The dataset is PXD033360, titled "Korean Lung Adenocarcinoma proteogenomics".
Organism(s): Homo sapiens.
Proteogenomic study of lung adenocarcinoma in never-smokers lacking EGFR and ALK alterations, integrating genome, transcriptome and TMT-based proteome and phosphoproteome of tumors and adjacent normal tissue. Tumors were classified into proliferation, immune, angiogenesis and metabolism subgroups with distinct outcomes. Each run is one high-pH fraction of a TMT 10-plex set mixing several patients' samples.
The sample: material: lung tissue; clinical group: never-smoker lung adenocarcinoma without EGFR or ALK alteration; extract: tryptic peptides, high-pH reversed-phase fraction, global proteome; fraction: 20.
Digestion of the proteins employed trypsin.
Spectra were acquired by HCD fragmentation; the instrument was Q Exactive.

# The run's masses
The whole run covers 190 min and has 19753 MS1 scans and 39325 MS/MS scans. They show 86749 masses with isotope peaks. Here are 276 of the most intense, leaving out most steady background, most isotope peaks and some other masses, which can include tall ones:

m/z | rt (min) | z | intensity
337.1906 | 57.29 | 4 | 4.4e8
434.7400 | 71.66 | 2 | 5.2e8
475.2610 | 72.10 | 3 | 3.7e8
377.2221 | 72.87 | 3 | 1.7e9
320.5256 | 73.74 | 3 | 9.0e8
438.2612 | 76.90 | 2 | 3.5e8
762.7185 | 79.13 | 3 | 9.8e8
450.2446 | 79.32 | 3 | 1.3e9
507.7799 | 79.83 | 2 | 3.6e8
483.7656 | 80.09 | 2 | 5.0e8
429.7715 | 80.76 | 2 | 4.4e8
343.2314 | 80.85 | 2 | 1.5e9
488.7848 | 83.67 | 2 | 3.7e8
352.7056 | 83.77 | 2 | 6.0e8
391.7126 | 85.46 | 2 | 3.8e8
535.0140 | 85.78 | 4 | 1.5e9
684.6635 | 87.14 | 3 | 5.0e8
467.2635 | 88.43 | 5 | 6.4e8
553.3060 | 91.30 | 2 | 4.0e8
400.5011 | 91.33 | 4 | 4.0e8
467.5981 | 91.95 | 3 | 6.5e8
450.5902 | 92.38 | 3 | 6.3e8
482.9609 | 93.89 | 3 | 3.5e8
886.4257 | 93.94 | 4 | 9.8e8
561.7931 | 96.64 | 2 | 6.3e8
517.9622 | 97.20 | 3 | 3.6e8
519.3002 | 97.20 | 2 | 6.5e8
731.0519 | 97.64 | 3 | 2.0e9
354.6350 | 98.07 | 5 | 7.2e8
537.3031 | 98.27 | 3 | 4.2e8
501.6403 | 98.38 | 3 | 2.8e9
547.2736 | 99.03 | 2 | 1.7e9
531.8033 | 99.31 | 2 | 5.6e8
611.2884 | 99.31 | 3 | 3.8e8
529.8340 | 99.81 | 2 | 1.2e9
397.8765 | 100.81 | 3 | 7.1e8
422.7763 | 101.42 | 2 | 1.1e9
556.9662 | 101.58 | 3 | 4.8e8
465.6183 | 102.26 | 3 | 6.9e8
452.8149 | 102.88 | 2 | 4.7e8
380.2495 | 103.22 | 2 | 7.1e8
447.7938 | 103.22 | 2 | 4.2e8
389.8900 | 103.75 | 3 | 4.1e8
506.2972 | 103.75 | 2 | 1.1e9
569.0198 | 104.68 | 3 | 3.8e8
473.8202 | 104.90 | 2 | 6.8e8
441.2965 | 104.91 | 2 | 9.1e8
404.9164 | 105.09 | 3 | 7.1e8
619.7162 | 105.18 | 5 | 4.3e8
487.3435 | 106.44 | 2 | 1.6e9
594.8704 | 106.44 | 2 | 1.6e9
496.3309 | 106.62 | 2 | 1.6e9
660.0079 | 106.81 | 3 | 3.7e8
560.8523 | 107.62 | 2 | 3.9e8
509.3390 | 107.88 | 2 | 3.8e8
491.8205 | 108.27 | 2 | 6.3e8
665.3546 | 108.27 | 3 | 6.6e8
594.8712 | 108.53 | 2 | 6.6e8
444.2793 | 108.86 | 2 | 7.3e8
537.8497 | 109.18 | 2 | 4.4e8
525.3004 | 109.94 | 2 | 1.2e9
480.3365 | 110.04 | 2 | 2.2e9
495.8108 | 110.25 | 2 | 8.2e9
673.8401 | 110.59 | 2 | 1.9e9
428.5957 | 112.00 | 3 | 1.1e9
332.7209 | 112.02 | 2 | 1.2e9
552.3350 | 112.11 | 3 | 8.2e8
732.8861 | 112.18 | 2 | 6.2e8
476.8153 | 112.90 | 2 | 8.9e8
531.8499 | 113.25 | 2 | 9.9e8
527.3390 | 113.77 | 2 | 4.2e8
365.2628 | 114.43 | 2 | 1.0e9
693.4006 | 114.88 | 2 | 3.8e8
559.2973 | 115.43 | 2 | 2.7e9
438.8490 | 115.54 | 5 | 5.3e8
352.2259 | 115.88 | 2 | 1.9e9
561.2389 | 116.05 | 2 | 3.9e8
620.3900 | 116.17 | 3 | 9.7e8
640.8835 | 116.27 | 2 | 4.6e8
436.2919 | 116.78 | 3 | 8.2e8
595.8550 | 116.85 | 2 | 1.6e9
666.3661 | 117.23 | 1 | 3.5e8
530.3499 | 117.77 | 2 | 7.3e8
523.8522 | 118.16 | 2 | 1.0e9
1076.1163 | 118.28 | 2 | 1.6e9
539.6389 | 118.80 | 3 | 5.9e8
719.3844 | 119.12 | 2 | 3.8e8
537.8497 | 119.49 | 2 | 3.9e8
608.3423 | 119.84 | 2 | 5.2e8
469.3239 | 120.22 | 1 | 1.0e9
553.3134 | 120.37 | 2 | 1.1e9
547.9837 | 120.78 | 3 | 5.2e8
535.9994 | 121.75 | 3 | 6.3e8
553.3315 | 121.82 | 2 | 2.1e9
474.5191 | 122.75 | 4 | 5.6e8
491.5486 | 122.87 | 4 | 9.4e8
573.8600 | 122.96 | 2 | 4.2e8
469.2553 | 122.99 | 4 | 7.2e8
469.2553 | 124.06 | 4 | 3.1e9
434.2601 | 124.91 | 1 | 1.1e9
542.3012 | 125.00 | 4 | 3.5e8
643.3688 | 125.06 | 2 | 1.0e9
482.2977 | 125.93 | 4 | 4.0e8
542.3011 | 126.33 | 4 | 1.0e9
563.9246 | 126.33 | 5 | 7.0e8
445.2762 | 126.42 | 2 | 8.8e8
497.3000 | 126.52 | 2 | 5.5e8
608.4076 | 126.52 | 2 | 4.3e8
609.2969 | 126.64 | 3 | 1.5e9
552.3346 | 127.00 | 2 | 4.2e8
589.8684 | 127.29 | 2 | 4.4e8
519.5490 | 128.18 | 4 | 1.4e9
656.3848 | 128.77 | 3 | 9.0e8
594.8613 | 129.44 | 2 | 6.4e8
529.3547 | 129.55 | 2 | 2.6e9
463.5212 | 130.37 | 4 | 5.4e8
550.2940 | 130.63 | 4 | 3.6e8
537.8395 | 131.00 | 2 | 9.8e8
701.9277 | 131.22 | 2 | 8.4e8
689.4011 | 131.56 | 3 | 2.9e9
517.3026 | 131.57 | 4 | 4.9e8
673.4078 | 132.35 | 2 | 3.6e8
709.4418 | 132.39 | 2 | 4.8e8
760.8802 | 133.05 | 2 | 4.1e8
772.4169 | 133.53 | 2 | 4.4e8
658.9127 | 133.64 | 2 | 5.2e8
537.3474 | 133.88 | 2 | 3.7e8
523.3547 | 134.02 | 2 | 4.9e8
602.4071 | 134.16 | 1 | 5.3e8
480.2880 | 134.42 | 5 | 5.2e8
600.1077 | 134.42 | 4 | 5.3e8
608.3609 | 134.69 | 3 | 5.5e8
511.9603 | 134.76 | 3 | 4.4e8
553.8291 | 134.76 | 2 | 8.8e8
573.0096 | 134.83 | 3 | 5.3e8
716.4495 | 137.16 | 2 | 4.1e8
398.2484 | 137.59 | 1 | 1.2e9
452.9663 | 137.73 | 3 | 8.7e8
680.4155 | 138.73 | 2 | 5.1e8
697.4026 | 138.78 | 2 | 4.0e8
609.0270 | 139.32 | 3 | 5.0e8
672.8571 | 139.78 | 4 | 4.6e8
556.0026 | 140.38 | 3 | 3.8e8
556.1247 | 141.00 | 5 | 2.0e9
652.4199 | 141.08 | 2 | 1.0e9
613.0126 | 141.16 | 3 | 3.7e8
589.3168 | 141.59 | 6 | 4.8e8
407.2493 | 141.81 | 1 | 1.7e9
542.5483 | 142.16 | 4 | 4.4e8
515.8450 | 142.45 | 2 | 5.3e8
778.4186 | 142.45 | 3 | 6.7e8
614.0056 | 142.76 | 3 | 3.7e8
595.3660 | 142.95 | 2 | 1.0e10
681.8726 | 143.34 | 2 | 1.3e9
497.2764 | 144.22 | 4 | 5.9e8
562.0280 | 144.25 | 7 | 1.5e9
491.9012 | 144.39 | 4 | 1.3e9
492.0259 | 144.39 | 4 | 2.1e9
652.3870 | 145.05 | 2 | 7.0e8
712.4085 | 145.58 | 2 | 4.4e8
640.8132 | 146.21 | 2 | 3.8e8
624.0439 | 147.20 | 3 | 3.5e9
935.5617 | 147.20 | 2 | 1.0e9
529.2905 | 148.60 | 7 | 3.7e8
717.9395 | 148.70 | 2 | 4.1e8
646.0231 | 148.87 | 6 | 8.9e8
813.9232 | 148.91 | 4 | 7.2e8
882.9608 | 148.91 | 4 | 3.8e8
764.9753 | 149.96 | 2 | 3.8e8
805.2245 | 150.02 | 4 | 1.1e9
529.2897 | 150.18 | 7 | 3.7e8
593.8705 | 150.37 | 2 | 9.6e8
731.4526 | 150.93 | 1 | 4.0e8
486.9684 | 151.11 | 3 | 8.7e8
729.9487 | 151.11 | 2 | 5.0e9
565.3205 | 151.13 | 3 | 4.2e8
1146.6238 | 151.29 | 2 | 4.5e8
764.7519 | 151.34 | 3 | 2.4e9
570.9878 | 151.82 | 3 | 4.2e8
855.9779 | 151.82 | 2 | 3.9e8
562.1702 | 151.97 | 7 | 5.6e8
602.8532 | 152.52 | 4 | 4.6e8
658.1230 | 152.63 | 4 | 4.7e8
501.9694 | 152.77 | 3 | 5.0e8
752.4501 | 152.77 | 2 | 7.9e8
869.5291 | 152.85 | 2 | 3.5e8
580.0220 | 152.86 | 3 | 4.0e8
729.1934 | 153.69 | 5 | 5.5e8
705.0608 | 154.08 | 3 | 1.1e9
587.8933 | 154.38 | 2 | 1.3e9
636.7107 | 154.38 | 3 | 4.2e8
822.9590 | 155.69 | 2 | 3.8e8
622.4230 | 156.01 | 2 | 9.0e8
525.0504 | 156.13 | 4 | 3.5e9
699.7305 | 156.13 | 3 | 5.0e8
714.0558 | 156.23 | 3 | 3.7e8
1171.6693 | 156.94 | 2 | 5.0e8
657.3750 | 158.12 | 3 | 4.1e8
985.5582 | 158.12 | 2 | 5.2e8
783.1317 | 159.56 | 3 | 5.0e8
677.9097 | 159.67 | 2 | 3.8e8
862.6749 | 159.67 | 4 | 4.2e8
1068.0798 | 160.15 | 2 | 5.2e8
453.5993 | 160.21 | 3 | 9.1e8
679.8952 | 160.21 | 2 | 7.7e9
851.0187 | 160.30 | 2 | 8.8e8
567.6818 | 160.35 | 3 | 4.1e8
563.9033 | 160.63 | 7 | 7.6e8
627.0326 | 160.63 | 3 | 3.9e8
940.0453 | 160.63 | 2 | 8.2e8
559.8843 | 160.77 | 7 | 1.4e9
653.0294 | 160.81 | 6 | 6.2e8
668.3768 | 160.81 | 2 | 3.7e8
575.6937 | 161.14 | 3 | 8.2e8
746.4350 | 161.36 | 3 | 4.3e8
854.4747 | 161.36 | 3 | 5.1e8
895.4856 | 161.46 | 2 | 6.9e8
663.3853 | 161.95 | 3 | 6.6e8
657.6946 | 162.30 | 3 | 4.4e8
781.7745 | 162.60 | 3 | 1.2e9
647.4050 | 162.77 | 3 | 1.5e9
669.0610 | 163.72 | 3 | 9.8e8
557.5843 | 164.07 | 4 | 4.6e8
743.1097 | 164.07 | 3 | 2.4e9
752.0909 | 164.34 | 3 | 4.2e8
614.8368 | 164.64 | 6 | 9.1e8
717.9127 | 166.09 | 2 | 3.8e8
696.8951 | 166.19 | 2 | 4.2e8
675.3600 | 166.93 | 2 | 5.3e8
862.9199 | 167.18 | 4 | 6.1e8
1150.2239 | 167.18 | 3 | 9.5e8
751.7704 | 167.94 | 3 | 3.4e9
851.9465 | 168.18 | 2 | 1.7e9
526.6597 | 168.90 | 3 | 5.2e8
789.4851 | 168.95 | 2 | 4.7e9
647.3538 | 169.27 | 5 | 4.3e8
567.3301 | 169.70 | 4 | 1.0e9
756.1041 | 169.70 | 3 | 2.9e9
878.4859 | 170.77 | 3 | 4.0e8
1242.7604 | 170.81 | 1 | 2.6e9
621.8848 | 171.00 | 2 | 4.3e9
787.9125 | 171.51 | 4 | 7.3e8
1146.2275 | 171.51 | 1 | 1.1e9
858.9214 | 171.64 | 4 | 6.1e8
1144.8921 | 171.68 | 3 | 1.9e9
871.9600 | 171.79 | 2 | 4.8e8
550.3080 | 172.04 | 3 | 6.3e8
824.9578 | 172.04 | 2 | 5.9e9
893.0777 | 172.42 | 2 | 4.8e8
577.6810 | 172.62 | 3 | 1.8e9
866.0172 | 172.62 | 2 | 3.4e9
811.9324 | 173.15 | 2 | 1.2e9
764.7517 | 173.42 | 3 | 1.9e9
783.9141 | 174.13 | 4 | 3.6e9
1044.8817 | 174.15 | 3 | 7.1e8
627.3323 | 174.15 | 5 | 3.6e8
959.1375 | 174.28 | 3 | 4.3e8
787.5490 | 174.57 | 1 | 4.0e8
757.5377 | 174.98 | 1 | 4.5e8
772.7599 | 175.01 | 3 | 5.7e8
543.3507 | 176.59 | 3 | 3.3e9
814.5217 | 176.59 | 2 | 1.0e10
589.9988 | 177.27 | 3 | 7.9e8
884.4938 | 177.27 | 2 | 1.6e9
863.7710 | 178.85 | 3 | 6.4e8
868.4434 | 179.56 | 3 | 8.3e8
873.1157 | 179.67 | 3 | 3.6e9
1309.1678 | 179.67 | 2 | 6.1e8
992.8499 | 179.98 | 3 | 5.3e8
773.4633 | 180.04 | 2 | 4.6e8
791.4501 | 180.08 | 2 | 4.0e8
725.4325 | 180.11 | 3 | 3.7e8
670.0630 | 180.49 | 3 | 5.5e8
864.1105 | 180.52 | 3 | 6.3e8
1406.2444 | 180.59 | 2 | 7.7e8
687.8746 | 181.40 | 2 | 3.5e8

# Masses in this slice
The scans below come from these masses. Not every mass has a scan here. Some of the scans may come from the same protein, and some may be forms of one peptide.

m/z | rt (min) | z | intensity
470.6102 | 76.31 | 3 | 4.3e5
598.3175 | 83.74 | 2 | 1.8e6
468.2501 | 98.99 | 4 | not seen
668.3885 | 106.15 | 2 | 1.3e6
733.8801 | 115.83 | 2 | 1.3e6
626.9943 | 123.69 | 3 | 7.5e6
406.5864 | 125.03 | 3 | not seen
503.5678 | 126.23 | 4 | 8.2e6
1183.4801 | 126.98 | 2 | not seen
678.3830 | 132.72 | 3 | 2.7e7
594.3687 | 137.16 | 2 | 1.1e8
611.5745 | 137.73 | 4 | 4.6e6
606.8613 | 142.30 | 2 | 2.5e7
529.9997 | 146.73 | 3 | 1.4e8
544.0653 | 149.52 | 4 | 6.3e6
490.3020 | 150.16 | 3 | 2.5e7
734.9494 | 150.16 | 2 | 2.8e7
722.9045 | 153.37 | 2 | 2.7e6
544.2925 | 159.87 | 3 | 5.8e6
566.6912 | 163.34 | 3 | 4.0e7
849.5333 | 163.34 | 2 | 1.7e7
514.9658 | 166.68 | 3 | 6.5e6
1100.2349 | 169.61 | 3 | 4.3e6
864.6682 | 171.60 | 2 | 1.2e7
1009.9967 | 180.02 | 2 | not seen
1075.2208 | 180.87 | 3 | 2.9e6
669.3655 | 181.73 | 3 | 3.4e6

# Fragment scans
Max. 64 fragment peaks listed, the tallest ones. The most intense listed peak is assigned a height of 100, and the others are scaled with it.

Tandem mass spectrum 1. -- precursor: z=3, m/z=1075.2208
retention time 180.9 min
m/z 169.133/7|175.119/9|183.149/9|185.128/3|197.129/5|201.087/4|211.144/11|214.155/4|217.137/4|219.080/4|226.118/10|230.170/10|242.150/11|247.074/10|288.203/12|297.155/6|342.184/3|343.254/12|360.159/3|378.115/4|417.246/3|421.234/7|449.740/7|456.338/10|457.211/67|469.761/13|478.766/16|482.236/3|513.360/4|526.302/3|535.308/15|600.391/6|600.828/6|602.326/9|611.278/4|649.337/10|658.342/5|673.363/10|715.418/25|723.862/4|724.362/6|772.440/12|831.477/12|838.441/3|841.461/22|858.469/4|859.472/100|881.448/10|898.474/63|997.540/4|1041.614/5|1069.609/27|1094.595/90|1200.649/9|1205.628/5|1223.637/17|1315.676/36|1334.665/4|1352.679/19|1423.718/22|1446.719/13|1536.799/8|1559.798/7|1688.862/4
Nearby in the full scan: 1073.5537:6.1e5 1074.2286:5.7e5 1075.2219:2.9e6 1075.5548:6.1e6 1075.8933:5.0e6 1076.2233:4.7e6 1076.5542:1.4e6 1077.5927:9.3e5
Putative peptide: (+229.16)-LLGSDGSPLMDMLQLAEEPVPQAGQELR
Probability: 99%
From: Nicotinate phosphoribosyltransferase (NAPRT, Q6XQN6)
Peaks accounted for:
175.119  y1 +R
288.203  y2 +L
417.246  y3 +E
602.326  y5 +GQ
673.363  y6 +A
898.474  y8 +PQ
449.740  y8(2+)
997.540  y9 +V
1094.595  y10 +P
1223.637  y11 +E
1352.679  y12 +E
1423.718  y13 +A
1536.799  y14 +L
343.254  b1 +(+229.16)-L
456.338  b2 +L
513.360  b3 +G
600.391  b4 +S
715.418  b5 +D
772.440  b6 +G
859.472  b7 +S
1069.609  b9 +PL
1200.649  b10 +M
1315.676  b11 +D
1446.719  b12 +M
1559.798  b13 +L
881.448  y8-17
1205.628  y11-18
1334.665  y12-18
841.461  b7-18
831.477  a7
1041.614  a9
169.133  internal-PV-28
183.149  internal-PL-28
185.128  internal-LA
197.129  internal-PV
201.087  internal-AE
211.144  internal-PL
214.155  internal-LQ-28
219.080  internal-MD-28
226.118  internal-PQ
242.150  internal-LQ
247.074  internal-MD
297.155  internal-PQA
342.184  internal-PLM
360.159  internal-LMD
378.115  internal-MDM
457.211  internal-PLMD
482.236  internal-PQAGQ
611.278  internal-PQAGQE
230.170  cleaved tag

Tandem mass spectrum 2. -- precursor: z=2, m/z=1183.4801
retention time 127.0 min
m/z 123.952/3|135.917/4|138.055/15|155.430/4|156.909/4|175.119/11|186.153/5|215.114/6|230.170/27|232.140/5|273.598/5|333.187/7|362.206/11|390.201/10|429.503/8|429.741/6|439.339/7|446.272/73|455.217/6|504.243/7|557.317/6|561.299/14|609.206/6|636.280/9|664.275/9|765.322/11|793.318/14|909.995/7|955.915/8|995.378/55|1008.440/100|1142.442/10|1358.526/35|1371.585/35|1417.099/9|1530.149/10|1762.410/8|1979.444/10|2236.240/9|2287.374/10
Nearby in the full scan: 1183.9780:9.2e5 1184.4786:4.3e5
Putative peptide: (+229.16)-C(+57.02)NC(+57.02)ESDFTDGTC(+57.02)EDLTGR
Probability: 99%
From: Laminin subunit alpha-5 (LAMA5, O15230)
Peaks accounted for:
175.119  y1 +R
232.140  y2 +G
333.187  y3 +T
446.272  y4 +L
561.299  y5 +D
1008.440  y9
1371.585  y12 +FTD
390.201  b1 +(+229.16)-C(+57.02)
504.243  b2 +N
664.275  b3 +C(+57.02)
793.318  b4 +E
995.378  b6 +SD
1142.442  b7 +F
1358.526  b9 +TD
215.114  y2-17
362.206  a1
636.280  a3
765.322  a4
230.170  cleaved tag

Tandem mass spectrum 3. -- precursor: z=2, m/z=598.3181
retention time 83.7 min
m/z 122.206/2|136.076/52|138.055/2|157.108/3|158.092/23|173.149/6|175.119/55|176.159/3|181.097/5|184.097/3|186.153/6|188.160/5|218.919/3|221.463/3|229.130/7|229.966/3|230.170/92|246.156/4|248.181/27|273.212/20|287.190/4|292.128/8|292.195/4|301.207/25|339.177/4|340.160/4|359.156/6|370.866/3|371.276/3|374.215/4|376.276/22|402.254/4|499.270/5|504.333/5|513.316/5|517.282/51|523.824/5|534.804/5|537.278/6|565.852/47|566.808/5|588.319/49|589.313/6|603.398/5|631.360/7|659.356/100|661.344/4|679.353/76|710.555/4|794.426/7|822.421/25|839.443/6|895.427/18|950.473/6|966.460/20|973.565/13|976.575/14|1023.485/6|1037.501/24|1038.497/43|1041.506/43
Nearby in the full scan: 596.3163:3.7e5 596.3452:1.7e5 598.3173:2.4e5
Putative peptide: (+229.16)-ATDAAYQAR
Probability: 99%
From: Bromodomain-containing protein 8 (BRD8, Q9H0E9)
Peaks accounted for:
175.119  y1 +R
246.156  y2 +A
374.215  y3 +Q
537.278  y4 +Y
679.353  y6 +AA
895.427  y8 +TD
301.207  b1 +(+229.16)-A
402.254  b2 +T
517.282  b3 +D
588.319  b4 +A
659.356  b5 +A
822.421  b6 +Y
950.473  b7 +Q
157.108  y1-18
158.092  y1-17
229.130  y2-17
499.270  b3-18
273.212  a1
631.360  a5
794.426  a6
589.313  p-18(2+)
292.128  internal-YQ
359.156  internal-TDAA
136.076  immonium Y
230.170  cleaved tag

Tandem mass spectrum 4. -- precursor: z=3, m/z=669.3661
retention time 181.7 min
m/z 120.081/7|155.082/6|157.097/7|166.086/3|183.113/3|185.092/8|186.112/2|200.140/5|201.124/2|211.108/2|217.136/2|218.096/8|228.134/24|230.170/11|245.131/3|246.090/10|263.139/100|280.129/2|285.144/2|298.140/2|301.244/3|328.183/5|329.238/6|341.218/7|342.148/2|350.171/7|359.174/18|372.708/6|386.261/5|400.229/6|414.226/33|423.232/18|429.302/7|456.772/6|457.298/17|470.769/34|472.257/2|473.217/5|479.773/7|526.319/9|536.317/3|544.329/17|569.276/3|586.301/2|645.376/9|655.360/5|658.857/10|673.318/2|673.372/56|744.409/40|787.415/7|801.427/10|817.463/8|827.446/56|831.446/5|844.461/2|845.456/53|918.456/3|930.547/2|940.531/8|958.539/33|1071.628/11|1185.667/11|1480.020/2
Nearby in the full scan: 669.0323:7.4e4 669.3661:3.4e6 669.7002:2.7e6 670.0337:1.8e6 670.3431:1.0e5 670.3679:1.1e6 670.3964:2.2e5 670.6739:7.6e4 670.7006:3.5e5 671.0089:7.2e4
Putative peptide: (+229.16)-VGASEATLLNMLNISPF
Probability: 99%
From: Large ribosomal subunit protein uL10 (RPLP0, P05388) (or a close relative)
Peaks accounted for:
166.086  y1 +F
263.139  y2 +P
350.171  y3 +S
329.238  b1 +(+229.16)-V
386.261  b2 +G
457.298  b3 +A
544.329  b4 +S
673.372  b5 +E
744.409  b6 +A
845.456  b7 +T
958.539  b8 +L
1071.628  b9 +L
1185.667  b10 +N
526.319  b4-18
655.360  b5-18
827.446  b7-18
940.531  b8-18
301.244  a1
429.302  a3
645.376  a5
817.463  a7
930.547  a8
157.097  internal-SP-28
183.113  internal-IS-18
185.092  internal-SP
200.140  internal-LN-28
201.124  internal-IS
217.136  internal-ML-28
218.096  internal-NM-28
228.134  internal-LN
245.131  internal-ML
246.090  internal-NM
341.218  internal-LLN
359.174  internal-LNM
472.257  internal-LLNM
473.217  internal-NMLN
120.081  immonium F
230.170  cleaved tag

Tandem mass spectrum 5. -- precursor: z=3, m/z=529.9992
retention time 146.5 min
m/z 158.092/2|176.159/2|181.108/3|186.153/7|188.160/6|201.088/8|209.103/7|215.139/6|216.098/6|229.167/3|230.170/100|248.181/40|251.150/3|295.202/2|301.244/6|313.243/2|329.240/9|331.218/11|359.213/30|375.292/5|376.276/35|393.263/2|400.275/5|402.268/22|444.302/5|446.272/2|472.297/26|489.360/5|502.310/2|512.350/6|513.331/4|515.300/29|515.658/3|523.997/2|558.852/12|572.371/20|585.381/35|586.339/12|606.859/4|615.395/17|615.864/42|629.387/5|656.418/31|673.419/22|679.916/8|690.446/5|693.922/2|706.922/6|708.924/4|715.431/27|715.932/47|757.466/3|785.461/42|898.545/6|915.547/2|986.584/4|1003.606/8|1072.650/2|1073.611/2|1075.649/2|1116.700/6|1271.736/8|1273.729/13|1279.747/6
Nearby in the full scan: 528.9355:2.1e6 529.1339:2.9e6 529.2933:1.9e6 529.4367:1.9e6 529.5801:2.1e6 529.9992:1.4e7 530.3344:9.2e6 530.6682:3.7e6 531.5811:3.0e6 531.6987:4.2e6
Putative peptide: (+229.16)-EILAELTGRK(+229.16)
Probability: 99%
From: Pyruvate dehydrogenase E1 component subunit alpha, somatic form, mitochondrial (PDHA1, P08559)
Peaks accounted for:
376.276  y1 +K(+229.16)
295.202  y3(2+) +GR
690.446  y4 +T
402.268  y5(2+) +L
1003.606  y7 +AE
502.310  y7(2+)
1116.700  y8 +L
558.852  y8(2+)
615.395  y9(2+) +I
359.213  b1 +(+229.16)-E
472.297  b2 +I
585.381  b3 +L
656.418  b4 +A
785.461  b5 +E
898.545  b6 +L
606.859  b9(2+) +TGR
572.371  y3-17
673.419  y4-17
393.263  y5-18(2+)
915.547  y6-17
986.584  y7-17
331.218  a1
444.302  a2
757.466  a5
523.997  p-18(3+)
201.088  internal-AE
215.139  internal-LT
230.170  cleaved tag

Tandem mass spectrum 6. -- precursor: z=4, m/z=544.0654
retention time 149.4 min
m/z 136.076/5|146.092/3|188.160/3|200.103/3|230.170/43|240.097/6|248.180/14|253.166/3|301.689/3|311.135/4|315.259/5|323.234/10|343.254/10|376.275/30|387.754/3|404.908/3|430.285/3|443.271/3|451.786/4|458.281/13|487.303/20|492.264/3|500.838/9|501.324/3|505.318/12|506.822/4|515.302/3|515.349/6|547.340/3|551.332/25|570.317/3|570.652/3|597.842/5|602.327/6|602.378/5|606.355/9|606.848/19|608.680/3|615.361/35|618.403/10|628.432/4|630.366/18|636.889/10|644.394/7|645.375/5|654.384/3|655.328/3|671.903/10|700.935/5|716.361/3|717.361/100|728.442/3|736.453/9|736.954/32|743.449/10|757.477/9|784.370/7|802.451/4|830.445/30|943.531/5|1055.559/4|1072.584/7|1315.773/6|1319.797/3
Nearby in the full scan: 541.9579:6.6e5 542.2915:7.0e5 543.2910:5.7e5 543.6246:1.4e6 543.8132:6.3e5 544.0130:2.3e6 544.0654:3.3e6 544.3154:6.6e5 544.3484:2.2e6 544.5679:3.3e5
Putative peptide: (+229.16)-LDSGDLLQQAQEIRK(+229.16) isolated at M+1
Probability: 99%
From: Nicotinate phosphoribosyltransferase (NAPRT, Q6XQN6)
Peaks accounted for:
376.275  y1 +K(+229.16)
323.234  y3(2+) +IR
387.754  y4(2+) +E
451.786  y5(2+) +Q
487.303  y6(2+) +A
551.332  y7(2+) +Q
615.361  y8(2+) +Q
671.903  y9(2+) +L
728.442  y10(2+) +L
343.254  b1 +(+229.16)-L
458.281  b2 +D
717.361  b5 +SGD
830.445  b6 +L
943.531  b7 +L
515.349  y2-17
628.432  y3-17
757.477  y4-17
443.271  y5-17(2+)
606.355  y8-18(2+)
606.848  y8-17(2+)
315.259  a1
430.285  a2
802.451  a6
200.103  internal-QA
230.170  cleaved tag

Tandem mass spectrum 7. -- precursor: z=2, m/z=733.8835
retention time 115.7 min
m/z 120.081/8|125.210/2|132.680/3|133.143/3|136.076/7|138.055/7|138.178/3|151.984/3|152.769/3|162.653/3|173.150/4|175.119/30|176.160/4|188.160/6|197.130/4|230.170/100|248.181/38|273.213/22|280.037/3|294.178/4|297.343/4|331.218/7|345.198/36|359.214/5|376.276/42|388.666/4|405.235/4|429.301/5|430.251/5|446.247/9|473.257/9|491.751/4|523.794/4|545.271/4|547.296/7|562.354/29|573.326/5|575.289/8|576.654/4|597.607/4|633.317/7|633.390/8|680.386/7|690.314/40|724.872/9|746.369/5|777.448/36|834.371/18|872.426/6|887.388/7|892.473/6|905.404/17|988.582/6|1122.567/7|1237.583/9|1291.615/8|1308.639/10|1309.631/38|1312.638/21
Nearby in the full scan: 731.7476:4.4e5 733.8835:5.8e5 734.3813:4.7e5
Putative peptide: (+229.16)-DTEDGSAWK(+229.16)
Probability: 99%
From: Na(+)/H(+) exchange regulatory cofactor NHE-RF2 (NHERF2, Q15599)
Peaks accounted for:
376.276  y1 +K(+229.16)
562.354  y2 +W
633.390  y3 +A
777.448  y5 +GS
892.473  y6 +D
1122.567  y8 +TE
345.198  b1 +(+229.16)-D
446.247  b2 +T
575.289  b3 +E
690.314  b4 +D
834.371  b6 +GS
905.404  b7 +A
887.388  b7-18
547.296  a3
724.872  p-18(2+)
230.170  cleaved tag

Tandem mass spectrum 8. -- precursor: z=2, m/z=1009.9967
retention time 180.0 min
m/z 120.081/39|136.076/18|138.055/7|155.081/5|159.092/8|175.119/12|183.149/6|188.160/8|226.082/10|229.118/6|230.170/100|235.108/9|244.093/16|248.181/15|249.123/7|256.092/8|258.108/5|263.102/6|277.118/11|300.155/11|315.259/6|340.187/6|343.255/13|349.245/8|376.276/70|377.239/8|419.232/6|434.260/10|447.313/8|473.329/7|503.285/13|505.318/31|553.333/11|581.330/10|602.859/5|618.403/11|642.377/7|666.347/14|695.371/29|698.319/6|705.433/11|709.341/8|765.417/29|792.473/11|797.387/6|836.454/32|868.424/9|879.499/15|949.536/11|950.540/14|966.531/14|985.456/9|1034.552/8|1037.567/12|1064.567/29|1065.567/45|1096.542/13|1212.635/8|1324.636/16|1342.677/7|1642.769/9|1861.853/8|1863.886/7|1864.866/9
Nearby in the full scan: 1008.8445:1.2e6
Putative peptide: (+229.16)-FGFNPLEFENFSWR
Probability: 99%
From: Laminin subunit alpha-5 (LAMA5, O15230)
Peaks accounted for:
175.119  y1 +R
709.341  y5
985.456  y7 +FE
1324.636  y10 +PLE
1642.769  y13 +GFN
377.239  b1 +(+229.16)-F
434.260  b2 +G
581.330  b3 +F
695.371  b4 +N
1034.552  b7 +PLE
349.245  a1
553.333  a3
120.081  immonium F
159.092  immonium W
230.170  cleaved tag

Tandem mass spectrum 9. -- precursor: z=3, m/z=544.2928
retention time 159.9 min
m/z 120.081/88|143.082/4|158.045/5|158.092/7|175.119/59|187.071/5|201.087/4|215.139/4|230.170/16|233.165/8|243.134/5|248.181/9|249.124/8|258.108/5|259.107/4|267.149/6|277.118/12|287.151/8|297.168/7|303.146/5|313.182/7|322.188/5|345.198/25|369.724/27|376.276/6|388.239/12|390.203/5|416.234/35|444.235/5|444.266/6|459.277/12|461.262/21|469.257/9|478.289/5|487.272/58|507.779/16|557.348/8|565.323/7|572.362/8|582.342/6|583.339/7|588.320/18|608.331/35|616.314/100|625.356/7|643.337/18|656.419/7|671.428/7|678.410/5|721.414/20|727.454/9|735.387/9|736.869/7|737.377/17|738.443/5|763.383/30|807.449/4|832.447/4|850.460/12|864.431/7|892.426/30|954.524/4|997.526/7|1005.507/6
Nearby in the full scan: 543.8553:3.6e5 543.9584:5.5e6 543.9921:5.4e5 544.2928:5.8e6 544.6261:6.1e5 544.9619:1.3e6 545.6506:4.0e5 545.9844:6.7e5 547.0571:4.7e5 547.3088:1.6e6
Putative peptide: (+229.16)-DAAEFELFFRR isolated at M+1
Probability: 99%
From: Nicotinate phosphoribosyltransferase (NAPRT, Q6XQN6)
Peaks accounted for:
175.119  y1 +R
478.289  y3 +FR
625.356  y4 +F
313.182  y4(2+)
738.443  y5 +L
369.724  y5(2+)
507.779  y7(2+) +FE
643.337  y10(2+) +AAE
345.198  b1 +(+229.16)-D
416.234  b2 +A
487.272  b3 +A
616.314  b4 +E
763.383  b5 +F
892.426  b6 +E
1005.507  b7 +L
158.092  y1-17
461.262  y3-17
608.331  y4-17
721.414  y5-17
850.460  y6-17
997.526  y7-17
469.257  b3-18
388.239  a2
459.277  a3
588.320  a4
735.387  a5
864.431  a6
143.082  internal-AA
201.087  internal-AE
215.139  internal-EL-28
243.134  internal-EL
249.124  internal-EF-28
259.107  internal-EF-18
277.118  internal-EF
390.203  internal-FEL
120.081  immonium F
230.170  cleaved tag

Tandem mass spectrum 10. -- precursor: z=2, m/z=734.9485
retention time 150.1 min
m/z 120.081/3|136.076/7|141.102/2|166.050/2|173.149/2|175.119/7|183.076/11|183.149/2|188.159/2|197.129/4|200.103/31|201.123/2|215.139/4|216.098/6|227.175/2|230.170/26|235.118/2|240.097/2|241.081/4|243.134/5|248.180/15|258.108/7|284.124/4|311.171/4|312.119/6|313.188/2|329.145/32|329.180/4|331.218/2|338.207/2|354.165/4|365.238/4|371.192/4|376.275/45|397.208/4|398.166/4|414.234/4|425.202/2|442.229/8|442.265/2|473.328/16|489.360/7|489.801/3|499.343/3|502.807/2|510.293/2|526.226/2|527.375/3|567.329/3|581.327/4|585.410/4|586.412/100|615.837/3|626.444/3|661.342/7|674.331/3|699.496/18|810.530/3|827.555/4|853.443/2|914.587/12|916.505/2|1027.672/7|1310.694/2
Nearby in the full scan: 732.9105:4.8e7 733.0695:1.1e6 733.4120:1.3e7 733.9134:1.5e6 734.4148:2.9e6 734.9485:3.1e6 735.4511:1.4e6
Putative peptide: AQEILSQLPIK(+229.16)
Probability: 99%
From: Glutaredoxin-1 (GLRX, P35754)
Peaks accounted for:
376.275  y1 +K(+229.16)
489.360  y2 +I
586.412  y3 +P
699.496  y4 +L
827.555  y5 +Q
914.587  y6 +S
1027.672  y7 +L
200.103  b2 +AQ
329.145  b3 +E
442.229  b4 +I
810.530  y5-17
183.076  b2-17
312.119  b3-17
425.202  b4-17
414.234  a4
201.123  internal-LS
215.139  internal-EI-28
216.098  internal-SQ
227.175  internal-IL
240.097  internal-QE-18
243.134  internal-EI
258.108  internal-QE
311.171  internal-LSQ-18
329.180  internal-LSQ
371.192  internal-QEI
442.265  internal-ILSQ
230.170  cleaved tag

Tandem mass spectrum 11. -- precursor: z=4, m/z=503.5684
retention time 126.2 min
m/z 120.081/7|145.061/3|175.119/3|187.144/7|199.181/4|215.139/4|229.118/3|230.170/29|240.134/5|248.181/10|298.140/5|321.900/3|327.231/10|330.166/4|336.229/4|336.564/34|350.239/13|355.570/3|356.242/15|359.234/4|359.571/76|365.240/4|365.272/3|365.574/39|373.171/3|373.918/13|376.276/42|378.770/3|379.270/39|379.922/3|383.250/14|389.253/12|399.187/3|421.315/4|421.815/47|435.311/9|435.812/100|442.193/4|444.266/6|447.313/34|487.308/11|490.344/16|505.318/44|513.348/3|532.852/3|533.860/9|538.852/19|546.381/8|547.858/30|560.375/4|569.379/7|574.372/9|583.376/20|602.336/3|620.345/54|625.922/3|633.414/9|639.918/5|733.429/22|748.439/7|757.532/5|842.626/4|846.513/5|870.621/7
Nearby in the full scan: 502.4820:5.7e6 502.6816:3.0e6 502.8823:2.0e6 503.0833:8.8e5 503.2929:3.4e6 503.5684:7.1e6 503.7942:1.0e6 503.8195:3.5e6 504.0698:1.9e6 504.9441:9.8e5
Putative peptide: (+229.16)-K(+229.16)LGIHSALLDEK(+229.16)
Probability: 99%
From: Glutaredoxin-related protein 5, mitochondrial (GLRX5, Q86SX6)
Peaks accounted for:
376.276  y1 +K(+229.16)
505.318  y2 +E
620.345  y3 +D
733.429  y4 +L
846.513  y5 +L
757.532  b3 +(+229.16)-K(+229.16)LG
379.270  b3(2+)
870.621  b4 +I
435.812  b4(2+)
336.564  b5(3+) +H
547.858  b6(2+) +S
365.574  b6(3+)
583.376  b7(2+) +A
389.253  b7(3+)
639.918  b8(2+) +L
487.308  y2-18
602.336  y3-18
538.852  b6-18(2+)
574.372  b7-18(2+)
842.626  a4
229.118  internal-LD
230.170  cleaved tag

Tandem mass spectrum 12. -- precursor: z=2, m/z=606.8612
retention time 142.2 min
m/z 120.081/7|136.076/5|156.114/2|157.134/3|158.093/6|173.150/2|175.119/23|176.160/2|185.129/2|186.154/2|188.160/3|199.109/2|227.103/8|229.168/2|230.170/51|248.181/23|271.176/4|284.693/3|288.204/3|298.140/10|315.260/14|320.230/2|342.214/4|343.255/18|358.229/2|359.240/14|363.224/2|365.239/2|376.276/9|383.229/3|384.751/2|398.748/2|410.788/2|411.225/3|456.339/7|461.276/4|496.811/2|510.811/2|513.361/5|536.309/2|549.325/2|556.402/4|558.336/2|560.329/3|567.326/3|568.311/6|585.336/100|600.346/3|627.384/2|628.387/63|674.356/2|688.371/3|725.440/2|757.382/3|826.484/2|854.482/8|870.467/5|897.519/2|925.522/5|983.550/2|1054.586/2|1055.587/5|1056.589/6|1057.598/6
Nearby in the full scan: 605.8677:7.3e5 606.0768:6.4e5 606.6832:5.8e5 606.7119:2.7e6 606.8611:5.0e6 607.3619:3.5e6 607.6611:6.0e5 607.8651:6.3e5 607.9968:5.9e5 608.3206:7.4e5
Putative peptide: (+229.16)-ILGDPEALR
Probability: 99%
From: Transforming growth factor-beta-induced protein ig-h3 (TGFBI, Q15582)
Peaks accounted for:
175.119  y1 +R
288.204  y2 +L
359.240  y3 +A
585.336  y5 +PE
757.382  y7 +GD
870.467  y8 +L
343.255  b1 +(+229.16)-I
456.339  b2 +L
513.361  b3 +G
628.387  b4 +D
725.440  b5 +P
854.482  b6 +E
925.522  b7 +A
158.093  y1-17
271.176  y2-17
342.214  y3-17
567.326  y5-18
568.311  y5-17
315.260  a1
826.484  a6
897.519  a7
157.134  internal-AL-28
185.129  internal-AL
199.109  internal-PE-28
227.103  internal-PE
298.140  internal-PEA
411.225  internal-PEAL
230.170  cleaved tag

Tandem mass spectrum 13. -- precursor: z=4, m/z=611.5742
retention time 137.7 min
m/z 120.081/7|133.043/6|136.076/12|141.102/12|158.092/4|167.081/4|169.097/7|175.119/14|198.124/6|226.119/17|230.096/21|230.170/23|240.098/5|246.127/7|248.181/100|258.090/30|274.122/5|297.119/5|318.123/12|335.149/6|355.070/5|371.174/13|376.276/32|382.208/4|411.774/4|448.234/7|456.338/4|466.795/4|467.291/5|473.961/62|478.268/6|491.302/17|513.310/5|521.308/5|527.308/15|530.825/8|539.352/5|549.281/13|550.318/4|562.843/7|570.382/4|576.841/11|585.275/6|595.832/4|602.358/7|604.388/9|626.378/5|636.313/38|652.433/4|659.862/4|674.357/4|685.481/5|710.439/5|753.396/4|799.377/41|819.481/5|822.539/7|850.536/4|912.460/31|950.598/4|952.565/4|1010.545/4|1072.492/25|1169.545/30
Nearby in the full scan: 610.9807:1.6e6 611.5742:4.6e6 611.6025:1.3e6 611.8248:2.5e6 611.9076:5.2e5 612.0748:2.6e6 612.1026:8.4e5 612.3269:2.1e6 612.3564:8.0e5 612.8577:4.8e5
Putative peptide: (+229.16)-APQQGLLSLHPC(+57.02)LYSTLC(+57.02)R
Probability: 99%
From: Laminin subunit alpha-5 (LAMA5, O15230)
Peaks accounted for:
175.119  y1 +R
335.149  y2 +C(+57.02)
448.234  y3 +L
549.281  y4 +T
636.313  y5 +S
799.377  y6 +Y
912.460  y7 +L
1072.492  y8 +C(+57.02)
1169.545  y9 +P
585.275  y9(2+)
158.092  y1-17
318.123  y2-17
371.174  internal-PC(+57.02)L
133.043  immonium C(cam)
136.076  immonium Y
230.170  cleaved tag

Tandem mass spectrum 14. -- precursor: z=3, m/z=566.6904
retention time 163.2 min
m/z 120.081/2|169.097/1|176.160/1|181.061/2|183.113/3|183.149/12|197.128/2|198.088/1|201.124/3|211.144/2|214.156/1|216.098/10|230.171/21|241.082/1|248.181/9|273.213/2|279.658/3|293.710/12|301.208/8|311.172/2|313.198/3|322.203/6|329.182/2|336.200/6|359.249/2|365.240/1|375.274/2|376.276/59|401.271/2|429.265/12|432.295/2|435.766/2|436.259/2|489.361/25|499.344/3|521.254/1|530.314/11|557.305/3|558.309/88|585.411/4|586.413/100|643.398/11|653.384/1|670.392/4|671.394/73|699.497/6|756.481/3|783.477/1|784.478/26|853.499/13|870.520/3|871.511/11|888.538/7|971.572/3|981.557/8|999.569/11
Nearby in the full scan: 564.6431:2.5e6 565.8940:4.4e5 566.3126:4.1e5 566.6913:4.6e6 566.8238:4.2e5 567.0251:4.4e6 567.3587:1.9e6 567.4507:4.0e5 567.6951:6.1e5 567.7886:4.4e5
Compared with scan 10, this peptide measures about 229.17 Da heavier. Shared peaks include scan 10's y1, y2, y3 and y4. Shifted by that mass: that scan's b2 to 429.265, b3 to 558.309, b4 to 671.394.
Putative peptide: (+229.16)-AQEILSQLPIK(+229.16)
Probability: 99%
From: Glutaredoxin-1 (GLRX, P35754)
Peaks accounted for:
376.276  y1 +K(+229.16)
489.361  y2 +I
586.413  y3 +P
293.710  y3(2+)
699.497  y4 +L
301.208  b1 +(+229.16)-A
429.265  b2 +Q
558.309  b3 +E
671.394  b4 +I
784.478  b5 +L
871.511  b6 +S
999.569  b7 +Q
359.249  y1-17
653.384  b4-18
853.499  b6-18
981.557  b7-18
273.213  a1
401.271  a2
530.314  a3
643.398  a4
756.481  a5
971.572  a7
183.113  internal-LS-18
183.149  internal-LP-28
198.088  internal-SQ-18
201.124  internal-LS
211.144  internal-LP
216.098  internal-SQ
311.172  internal-LSQ-18
329.182  internal-LSQ
230.171  cleaved tag

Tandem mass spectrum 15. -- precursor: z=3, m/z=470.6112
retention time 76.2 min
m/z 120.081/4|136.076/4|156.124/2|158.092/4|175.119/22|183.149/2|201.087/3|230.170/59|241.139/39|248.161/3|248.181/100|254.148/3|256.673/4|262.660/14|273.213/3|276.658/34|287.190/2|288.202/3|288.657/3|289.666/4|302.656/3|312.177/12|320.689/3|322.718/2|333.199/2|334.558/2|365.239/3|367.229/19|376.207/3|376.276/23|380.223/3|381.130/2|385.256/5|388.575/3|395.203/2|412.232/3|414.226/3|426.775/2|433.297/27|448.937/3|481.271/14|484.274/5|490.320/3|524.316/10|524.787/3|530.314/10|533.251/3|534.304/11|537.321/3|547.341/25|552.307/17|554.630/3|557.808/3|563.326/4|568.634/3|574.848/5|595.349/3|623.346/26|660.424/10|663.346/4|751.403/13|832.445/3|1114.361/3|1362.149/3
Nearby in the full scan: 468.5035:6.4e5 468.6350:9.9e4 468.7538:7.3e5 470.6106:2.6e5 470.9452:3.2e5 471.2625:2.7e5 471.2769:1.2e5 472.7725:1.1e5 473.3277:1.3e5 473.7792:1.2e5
Putative peptide: unidentified

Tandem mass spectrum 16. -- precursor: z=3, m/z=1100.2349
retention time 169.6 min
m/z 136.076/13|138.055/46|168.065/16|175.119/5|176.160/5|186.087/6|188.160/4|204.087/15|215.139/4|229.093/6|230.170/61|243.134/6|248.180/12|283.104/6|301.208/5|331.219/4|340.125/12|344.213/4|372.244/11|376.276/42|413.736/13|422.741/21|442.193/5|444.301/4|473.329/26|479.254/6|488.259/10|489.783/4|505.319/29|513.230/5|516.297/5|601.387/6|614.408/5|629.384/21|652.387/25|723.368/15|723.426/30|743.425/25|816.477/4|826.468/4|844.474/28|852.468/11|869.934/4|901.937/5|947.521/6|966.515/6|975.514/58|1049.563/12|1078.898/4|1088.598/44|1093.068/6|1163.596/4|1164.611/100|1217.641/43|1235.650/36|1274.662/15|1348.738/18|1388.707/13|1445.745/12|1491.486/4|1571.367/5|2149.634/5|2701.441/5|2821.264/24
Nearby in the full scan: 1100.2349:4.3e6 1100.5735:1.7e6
Putative peptide: (+229.16)-AASGLNTMLEGNGQYTLLAPTNEAFEK(+229.16)
Probability: 99%
From: Transforming growth factor-beta-induced protein ig-h3 (TGFBI, Q15582)
Peaks accounted for:
376.276  y1 +K(+229.16)
505.319  y2 +E
652.387  y3 +F
723.426  y4 +A
852.468  y5 +E
966.515  y6 +N
1164.611  y8 +PT
1235.650  y9 +A
1348.738  y10 +L
301.208  b1 +(+229.16)-A
372.244  b2 +A
516.297  b4 +SG
629.384  b5 +L
743.425  b6 +N
844.474  b7 +T
975.514  b8 +M
1088.598  b9 +L
1217.641  b10 +E
1274.662  b11 +G
1388.707  b12 +N
826.468  b7-18
601.387  a5
816.477  a7
947.521  a8
186.087  internal-GQ
215.139  internal-TL
229.093  internal-GNG
243.134  internal-LE
442.193  internal-PTNE
513.230  internal-PTNEA
136.076  immonium Y
230.170  cleaved tag

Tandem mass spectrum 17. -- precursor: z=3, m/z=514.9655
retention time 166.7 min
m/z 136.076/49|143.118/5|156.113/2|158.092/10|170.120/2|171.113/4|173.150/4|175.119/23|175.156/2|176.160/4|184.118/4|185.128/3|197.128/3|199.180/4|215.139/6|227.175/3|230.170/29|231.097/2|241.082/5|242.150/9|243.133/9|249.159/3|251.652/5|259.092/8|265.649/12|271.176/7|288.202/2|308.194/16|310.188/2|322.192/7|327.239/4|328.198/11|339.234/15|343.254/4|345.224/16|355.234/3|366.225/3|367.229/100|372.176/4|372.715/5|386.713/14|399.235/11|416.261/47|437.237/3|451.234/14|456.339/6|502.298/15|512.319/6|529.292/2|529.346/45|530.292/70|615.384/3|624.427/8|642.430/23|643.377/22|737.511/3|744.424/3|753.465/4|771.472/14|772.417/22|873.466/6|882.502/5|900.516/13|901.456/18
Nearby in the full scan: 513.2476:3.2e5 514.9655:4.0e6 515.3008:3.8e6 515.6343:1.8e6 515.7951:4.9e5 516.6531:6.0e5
Putative peptide: (+229.16)-HYLEELLAGLR
Probability: 99%
From: AP-5 complex subunit beta-1 (AP5B1, Q2VPB7)
Peaks accounted for:
175.119  y1 +R
288.202  y2 +L
345.224  y3 +G
416.261  y4 +A
529.346  y5 +L
642.430  y6 +L
771.472  y7 +E
900.516  y8 +E
367.229  b1 +(+229.16)-H
184.118  b1(2+)
530.292  b2 +Y
265.649  b2(2+)
643.377  b3 +L
322.192  b3(2+)
772.417  b4 +E
386.713  b4(2+)
901.456  b5 +E
451.234  b5(2+)
158.092  y1-17
271.176  y2-17
328.198  y3-17
399.235  y4-17
512.319  y5-17
753.465  y7-18
882.502  y8-18
339.234  a1
502.298  a2
615.384  a3
744.424  a4
873.466  a5
143.118  internal-GL-28
171.113  internal-GL
185.128  internal-LA
199.180  internal-LL-28
215.139  internal-LE-28
227.175  internal-LL
231.097  internal-EE-28
241.082  internal-EE-18
242.150  internal-LAG
243.133  internal-LE
259.092  internal-EE
355.234  internal-LLAG
372.176  internal-LEE
136.076  immonium Y
230.170  cleaved tag

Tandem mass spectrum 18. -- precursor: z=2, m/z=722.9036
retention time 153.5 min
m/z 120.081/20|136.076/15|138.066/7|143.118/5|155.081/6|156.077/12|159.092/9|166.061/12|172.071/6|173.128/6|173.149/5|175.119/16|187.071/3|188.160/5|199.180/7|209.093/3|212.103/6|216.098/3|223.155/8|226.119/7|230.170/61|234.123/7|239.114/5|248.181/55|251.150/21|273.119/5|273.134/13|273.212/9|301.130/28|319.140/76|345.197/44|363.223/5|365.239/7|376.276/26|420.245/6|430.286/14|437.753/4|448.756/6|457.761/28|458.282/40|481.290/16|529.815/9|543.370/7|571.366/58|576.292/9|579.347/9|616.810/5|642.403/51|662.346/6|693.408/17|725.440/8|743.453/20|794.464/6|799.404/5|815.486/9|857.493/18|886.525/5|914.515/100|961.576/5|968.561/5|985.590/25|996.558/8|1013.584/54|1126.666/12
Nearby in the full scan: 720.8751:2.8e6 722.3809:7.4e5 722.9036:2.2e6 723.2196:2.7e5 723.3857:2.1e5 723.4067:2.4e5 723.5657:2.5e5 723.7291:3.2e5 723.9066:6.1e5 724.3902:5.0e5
Putative peptide: (+229.16)-DILATNGVIHY
Probability: 99%
From: Transforming growth factor-beta-induced protein ig-h3 (TGFBI, Q15582)
Peaks accounted for:
319.140  y2 +HY
345.197  b1 +(+229.16)-D
458.282  b2 +I
571.366  b3 +L
642.403  b4 +A
743.453  b5 +T
857.493  b6 +N
914.515  b7 +G
1013.584  b8 +V
1126.666  b9 +I
301.130  y2-18
725.440  b5-18
996.558  b8-17
430.286  a2
543.370  a3
886.525  a7
985.590  a8
172.071  internal-NG
216.098  internal-TN
223.155  internal-IH-28
251.150  internal-IH
273.119  internal-TNG
136.076  immonium Y
230.170  cleaved tag

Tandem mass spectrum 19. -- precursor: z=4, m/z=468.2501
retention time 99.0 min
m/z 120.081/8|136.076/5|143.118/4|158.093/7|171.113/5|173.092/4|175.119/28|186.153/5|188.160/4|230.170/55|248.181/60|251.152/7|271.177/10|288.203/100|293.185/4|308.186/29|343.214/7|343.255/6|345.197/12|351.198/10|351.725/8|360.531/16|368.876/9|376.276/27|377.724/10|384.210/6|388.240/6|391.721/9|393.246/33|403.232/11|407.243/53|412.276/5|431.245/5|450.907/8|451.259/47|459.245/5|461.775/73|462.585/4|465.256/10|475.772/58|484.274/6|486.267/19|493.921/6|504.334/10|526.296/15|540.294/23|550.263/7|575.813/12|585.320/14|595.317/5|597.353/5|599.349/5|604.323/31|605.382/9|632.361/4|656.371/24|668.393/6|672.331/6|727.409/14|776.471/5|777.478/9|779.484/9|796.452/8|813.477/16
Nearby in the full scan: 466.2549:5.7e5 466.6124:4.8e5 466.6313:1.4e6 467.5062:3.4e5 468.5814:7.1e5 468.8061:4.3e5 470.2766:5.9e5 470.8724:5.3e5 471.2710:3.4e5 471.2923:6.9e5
Putative peptide: (+229.16)-DRLAQHEAGLM(+15.99)DLR
Probability: 99%
From: Laminin subunit alpha-5 (LAMA5, O15230)
Peaks accounted for:
175.119  y1 +R
288.203  y2 +L
403.232  y3 +D
550.263  y4 +M(+15.99)
345.197  b1 +(+229.16)-D
251.152  b2(2+) +R
343.214  b4(2+) +LA
813.477  b5 +Q
407.243  b5(2+)
475.772  b6(2+) +H
540.294  b7(2+) +E
360.531  b7(3+)
575.813  b8(2+) +A
384.210  b8(3+)
604.323  b9(2+) +G
158.093  y1-17
271.177  y2-17
486.267  y4-64
599.349  y5-64
656.371  y6-64
727.409  y7-64
484.274  b2-17
597.353  b3-17
668.393  b4-17
796.452  b5-17
595.317  b9-18(2+)
143.118  internal-GL-28
171.113  internal-GL
230.170  cleaved tag

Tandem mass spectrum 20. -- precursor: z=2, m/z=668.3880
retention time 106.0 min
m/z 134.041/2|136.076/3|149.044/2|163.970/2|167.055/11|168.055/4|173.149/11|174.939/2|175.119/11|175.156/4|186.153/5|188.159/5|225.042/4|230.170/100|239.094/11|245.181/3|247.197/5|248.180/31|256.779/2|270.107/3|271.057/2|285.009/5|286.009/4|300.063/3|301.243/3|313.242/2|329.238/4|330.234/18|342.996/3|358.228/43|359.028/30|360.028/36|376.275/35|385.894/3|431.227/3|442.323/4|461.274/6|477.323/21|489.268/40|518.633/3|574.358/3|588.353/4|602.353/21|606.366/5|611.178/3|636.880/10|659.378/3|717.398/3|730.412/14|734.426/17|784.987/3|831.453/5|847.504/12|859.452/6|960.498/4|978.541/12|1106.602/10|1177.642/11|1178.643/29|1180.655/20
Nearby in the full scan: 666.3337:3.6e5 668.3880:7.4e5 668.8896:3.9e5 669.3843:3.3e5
Putative peptide: (+229.16)-QMIQETK(+229.16)
Probability: 99%
From: Laminin subunit alpha-5 (LAMA5, O15230)
Peaks accounted for:
376.275  y1 +K(+229.16)
477.323  y2 +T
606.366  y3 +E
734.426  y4 +Q
847.504  y5 +I
978.541  y6 +M
358.228  b1 +(+229.16)-Q
489.268  b2 +M
602.353  b3 +I
730.412  b4 +Q
859.452  b5 +E
960.498  b6 +T
588.353  y3-18
717.398  y4-17
330.234  a1
461.274  a2
574.358  a3
831.453  a5
659.378  p-18(2+)
230.170  cleaved tag

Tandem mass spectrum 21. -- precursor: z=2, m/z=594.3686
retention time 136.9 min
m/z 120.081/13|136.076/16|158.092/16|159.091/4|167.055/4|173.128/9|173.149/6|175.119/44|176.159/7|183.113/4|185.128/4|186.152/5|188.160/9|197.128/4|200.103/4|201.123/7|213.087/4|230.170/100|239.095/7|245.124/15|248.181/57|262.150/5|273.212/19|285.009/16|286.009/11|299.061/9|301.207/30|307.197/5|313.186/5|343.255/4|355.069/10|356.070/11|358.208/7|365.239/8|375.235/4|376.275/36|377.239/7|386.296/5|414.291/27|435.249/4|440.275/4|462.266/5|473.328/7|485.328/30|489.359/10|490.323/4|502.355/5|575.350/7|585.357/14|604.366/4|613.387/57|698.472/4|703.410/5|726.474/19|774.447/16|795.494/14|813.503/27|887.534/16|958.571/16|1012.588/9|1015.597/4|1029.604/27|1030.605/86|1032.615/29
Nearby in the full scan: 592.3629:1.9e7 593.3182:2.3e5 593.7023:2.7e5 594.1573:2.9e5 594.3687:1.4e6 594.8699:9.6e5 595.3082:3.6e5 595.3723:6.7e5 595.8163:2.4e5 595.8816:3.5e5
Putative peptide: (+229.16)-ALAQLSLSR
Probability: 99%
From: Nicotinate phosphoribosyltransferase (NAPRT, Q6XQN6)
Peaks accounted for:
175.119  y1 +R
262.150  y2 +S
375.235  y3 +L
462.266  y4 +S
575.350  y5 +L
703.410  y6 +Q
774.447  y7 +A
887.534  y8 +L
301.207  b1 +(+229.16)-A
414.291  b2 +L
485.328  b3 +A
613.387  b4 +Q
726.474  b5 +L
813.503  b6 +S
158.092  y1-17
245.124  y2-17
358.208  y3-17
795.494  b6-18
273.212  a1
386.296  a2
698.472  a5
313.186  internal-LAQ
230.170  cleaved tag

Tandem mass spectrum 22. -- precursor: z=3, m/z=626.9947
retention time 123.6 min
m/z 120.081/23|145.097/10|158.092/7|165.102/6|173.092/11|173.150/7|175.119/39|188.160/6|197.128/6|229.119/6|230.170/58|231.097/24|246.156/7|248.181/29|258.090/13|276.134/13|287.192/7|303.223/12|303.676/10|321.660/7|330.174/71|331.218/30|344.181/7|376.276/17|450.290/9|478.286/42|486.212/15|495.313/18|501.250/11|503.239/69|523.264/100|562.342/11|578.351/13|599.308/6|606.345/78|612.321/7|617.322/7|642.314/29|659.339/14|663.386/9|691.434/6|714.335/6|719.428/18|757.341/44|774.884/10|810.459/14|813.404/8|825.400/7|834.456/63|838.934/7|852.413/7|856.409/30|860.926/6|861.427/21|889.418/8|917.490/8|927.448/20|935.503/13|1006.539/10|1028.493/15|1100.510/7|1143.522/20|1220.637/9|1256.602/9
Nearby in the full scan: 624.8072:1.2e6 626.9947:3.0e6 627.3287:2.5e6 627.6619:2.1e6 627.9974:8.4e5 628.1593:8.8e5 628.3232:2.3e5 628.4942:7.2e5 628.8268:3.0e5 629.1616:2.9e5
Putative peptide: (+229.16)-TFQLDTAVDRPC(+57.02)AR
Probability: 99%
From: Laminin subunit alpha-5 (LAMA5, O15230)
Peaks accounted for:
175.119  y1 +R
246.156  y2 +A
503.239  y4 +PC(+57.02)
659.339  y5 +R
330.174  y5(2+)
523.264  y9(2+)
774.884  y13(2+)
331.218  b1 +(+229.16)-T
478.286  b2 +F
606.345  b3 +Q
719.428  b4 +L
834.456  b5 +D
935.503  b6 +T
1006.539  b7 +A
1220.637  b9 +VD
158.092  y1-17
486.212  y4-17
642.314  y5-17
321.660  y5-17(2+)
757.341  y6-17
856.409  y7-17
927.448  y8-17
1028.493  y9-17
1143.522  y10-17
1256.602  y11-17
917.490  b6-18
303.223  a1
450.290  a2
578.351  a3
691.434  a4
145.097  internal-TA-28
173.092  internal-TA
229.119  internal-LD
258.090  internal-PC(+57.02)
276.134  internal-FQ
120.081  immonium F
230.170  cleaved tag

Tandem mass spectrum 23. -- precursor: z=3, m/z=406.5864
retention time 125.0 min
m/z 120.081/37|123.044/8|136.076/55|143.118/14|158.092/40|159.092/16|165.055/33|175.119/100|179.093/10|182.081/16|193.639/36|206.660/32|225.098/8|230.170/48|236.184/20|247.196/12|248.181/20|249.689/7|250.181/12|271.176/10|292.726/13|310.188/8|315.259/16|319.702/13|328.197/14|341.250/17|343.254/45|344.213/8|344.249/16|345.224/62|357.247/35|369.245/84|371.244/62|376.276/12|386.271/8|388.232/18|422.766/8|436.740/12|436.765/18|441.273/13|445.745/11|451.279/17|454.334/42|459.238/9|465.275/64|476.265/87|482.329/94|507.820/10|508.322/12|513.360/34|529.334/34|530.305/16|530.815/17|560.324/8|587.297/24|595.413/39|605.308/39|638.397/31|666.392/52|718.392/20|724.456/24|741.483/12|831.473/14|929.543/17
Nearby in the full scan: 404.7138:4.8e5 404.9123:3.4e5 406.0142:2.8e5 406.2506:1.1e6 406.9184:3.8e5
Putative peptide: (+229.16)-RLLEMGLR isolated at M+1
Probability: 99%
From: Nicotinate phosphoribosyltransferase (NAPRT, Q6XQN6)
Peaks accounted for:
175.119  y1 +R
345.224  y3 +GL
476.265  y4 +M
605.308  y5 +E
718.392  y6 +L
831.473  y7 +L
386.271  b1 +(+229.16)-R
193.639  b1(2+)
250.181  b2(2+) +L
741.483  b4 +LE
371.244  b4(2+)
436.765  b5(2+) +M
929.543  b6 +G
465.275  b6(2+)
158.092  y1-17
271.176  y2-17
328.197  y3-17
459.238  y4-17
587.297  y5-18
482.329  b2-17
595.413  b3-17
724.456  b4-17
230.170  cleaved tag

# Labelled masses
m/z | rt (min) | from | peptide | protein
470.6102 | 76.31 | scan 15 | unknown | -
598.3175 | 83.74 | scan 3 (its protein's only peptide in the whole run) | (+229.16)-ATDAAYQAR | BRD8 (rests on one peptide)
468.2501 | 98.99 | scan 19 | (+229.16)-DRLAQHEAGLM(+15.99)DLR | LAMA5
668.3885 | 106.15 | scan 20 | (+229.16)-QMIQETK(+229.16) | LAMA5
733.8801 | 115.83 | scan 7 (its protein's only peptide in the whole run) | (+229.16)-DTEDGSAWK(+229.16) | NHERF2 (rests on one peptide)
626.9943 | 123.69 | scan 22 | (+229.16)-TFQLDTAVDRPC(+57.02)AR | LAMA5
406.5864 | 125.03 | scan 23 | (+229.16)-RLLEMGLR isolated at M+1 | NAPRT
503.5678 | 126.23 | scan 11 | (+229.16)-K(+229.16)LGIHSALLDEK(+229.16) | GLRX5
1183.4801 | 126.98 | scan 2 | (+229.16)-C(+57.02)NC(+57.02)ESDFTDGTC(+57.02)EDLTGR | LAMA5
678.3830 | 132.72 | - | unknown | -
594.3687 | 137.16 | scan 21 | (+229.16)-ALAQLSLSR | NAPRT
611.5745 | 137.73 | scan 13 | (+229.16)-APQQGLLSLHPC(+57.02)LYSTLC(+57.02)R | LAMA5
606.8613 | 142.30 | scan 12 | (+229.16)-ILGDPEALR | TGFBI
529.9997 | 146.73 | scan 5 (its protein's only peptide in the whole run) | (+229.16)-EILAELTGRK(+229.16) | PDHA1 (rests on one peptide)
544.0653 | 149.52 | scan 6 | (+229.16)-LDSGDLLQQAQEIRK(+229.16) isolated at M+1 | NAPRT
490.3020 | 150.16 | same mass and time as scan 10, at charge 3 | AQEILSQLPIK(+229.16) | GLRX
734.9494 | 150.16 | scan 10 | AQEILSQLPIK(+229.16) | GLRX
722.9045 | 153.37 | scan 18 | (+229.16)-DILATNGVIHY | TGFBI
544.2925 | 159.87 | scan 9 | (+229.16)-DAAEFELFFRR isolated at M+1 | NAPRT
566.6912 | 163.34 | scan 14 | (+229.16)-AQEILSQLPIK(+229.16) | GLRX
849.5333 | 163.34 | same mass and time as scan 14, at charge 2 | (+229.16)-AQEILSQLPIK(+229.16) | GLRX
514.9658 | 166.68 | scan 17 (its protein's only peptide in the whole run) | (+229.16)-HYLEELLAGLR | AP5B1 (rests on one peptide)
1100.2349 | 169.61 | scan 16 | (+229.16)-AASGLNTMLEGNGQYTLLAPTNEAFEK(+229.16) | TGFBI
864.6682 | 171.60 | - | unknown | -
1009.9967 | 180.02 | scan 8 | (+229.16)-FGFNPLEFENFSWR | LAMA5
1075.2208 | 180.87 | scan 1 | (+229.16)-LLGSDGSPLMDMLQLAEEPVPQAGQELR | NAPRT
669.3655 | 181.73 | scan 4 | (+229.16)-VGASEATLLNMLNISPF | RPLP0 (or a close relative)

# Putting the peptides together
- Scans 1, 6, 9, 21 and 23: 5 peptides of Nicotinate phosphoribosyltransferase (NAPRT, Q6XQN6). These scans cover residues 37-47, 164-171, 319-333, 426-453 and 495-503 of its 538 residues.
- Scans 2, 8, 13, 19, 20 and 22: 6 peptides of Laminin subunit alpha-5 (LAMA5, O15230). These scans cover residues 429-446, 891-904, 1134-1152, 2372-2385, 2849-2855 and 2918-2931 of its 3695 residues.
- Scans 12, 16 and 18: 3 peptides of Transforming growth factor-beta-induced protein ig-h3 (TGFBI, Q15582). These scans cover residues 261-287, 296-304 and 356-366 of its 683 residues.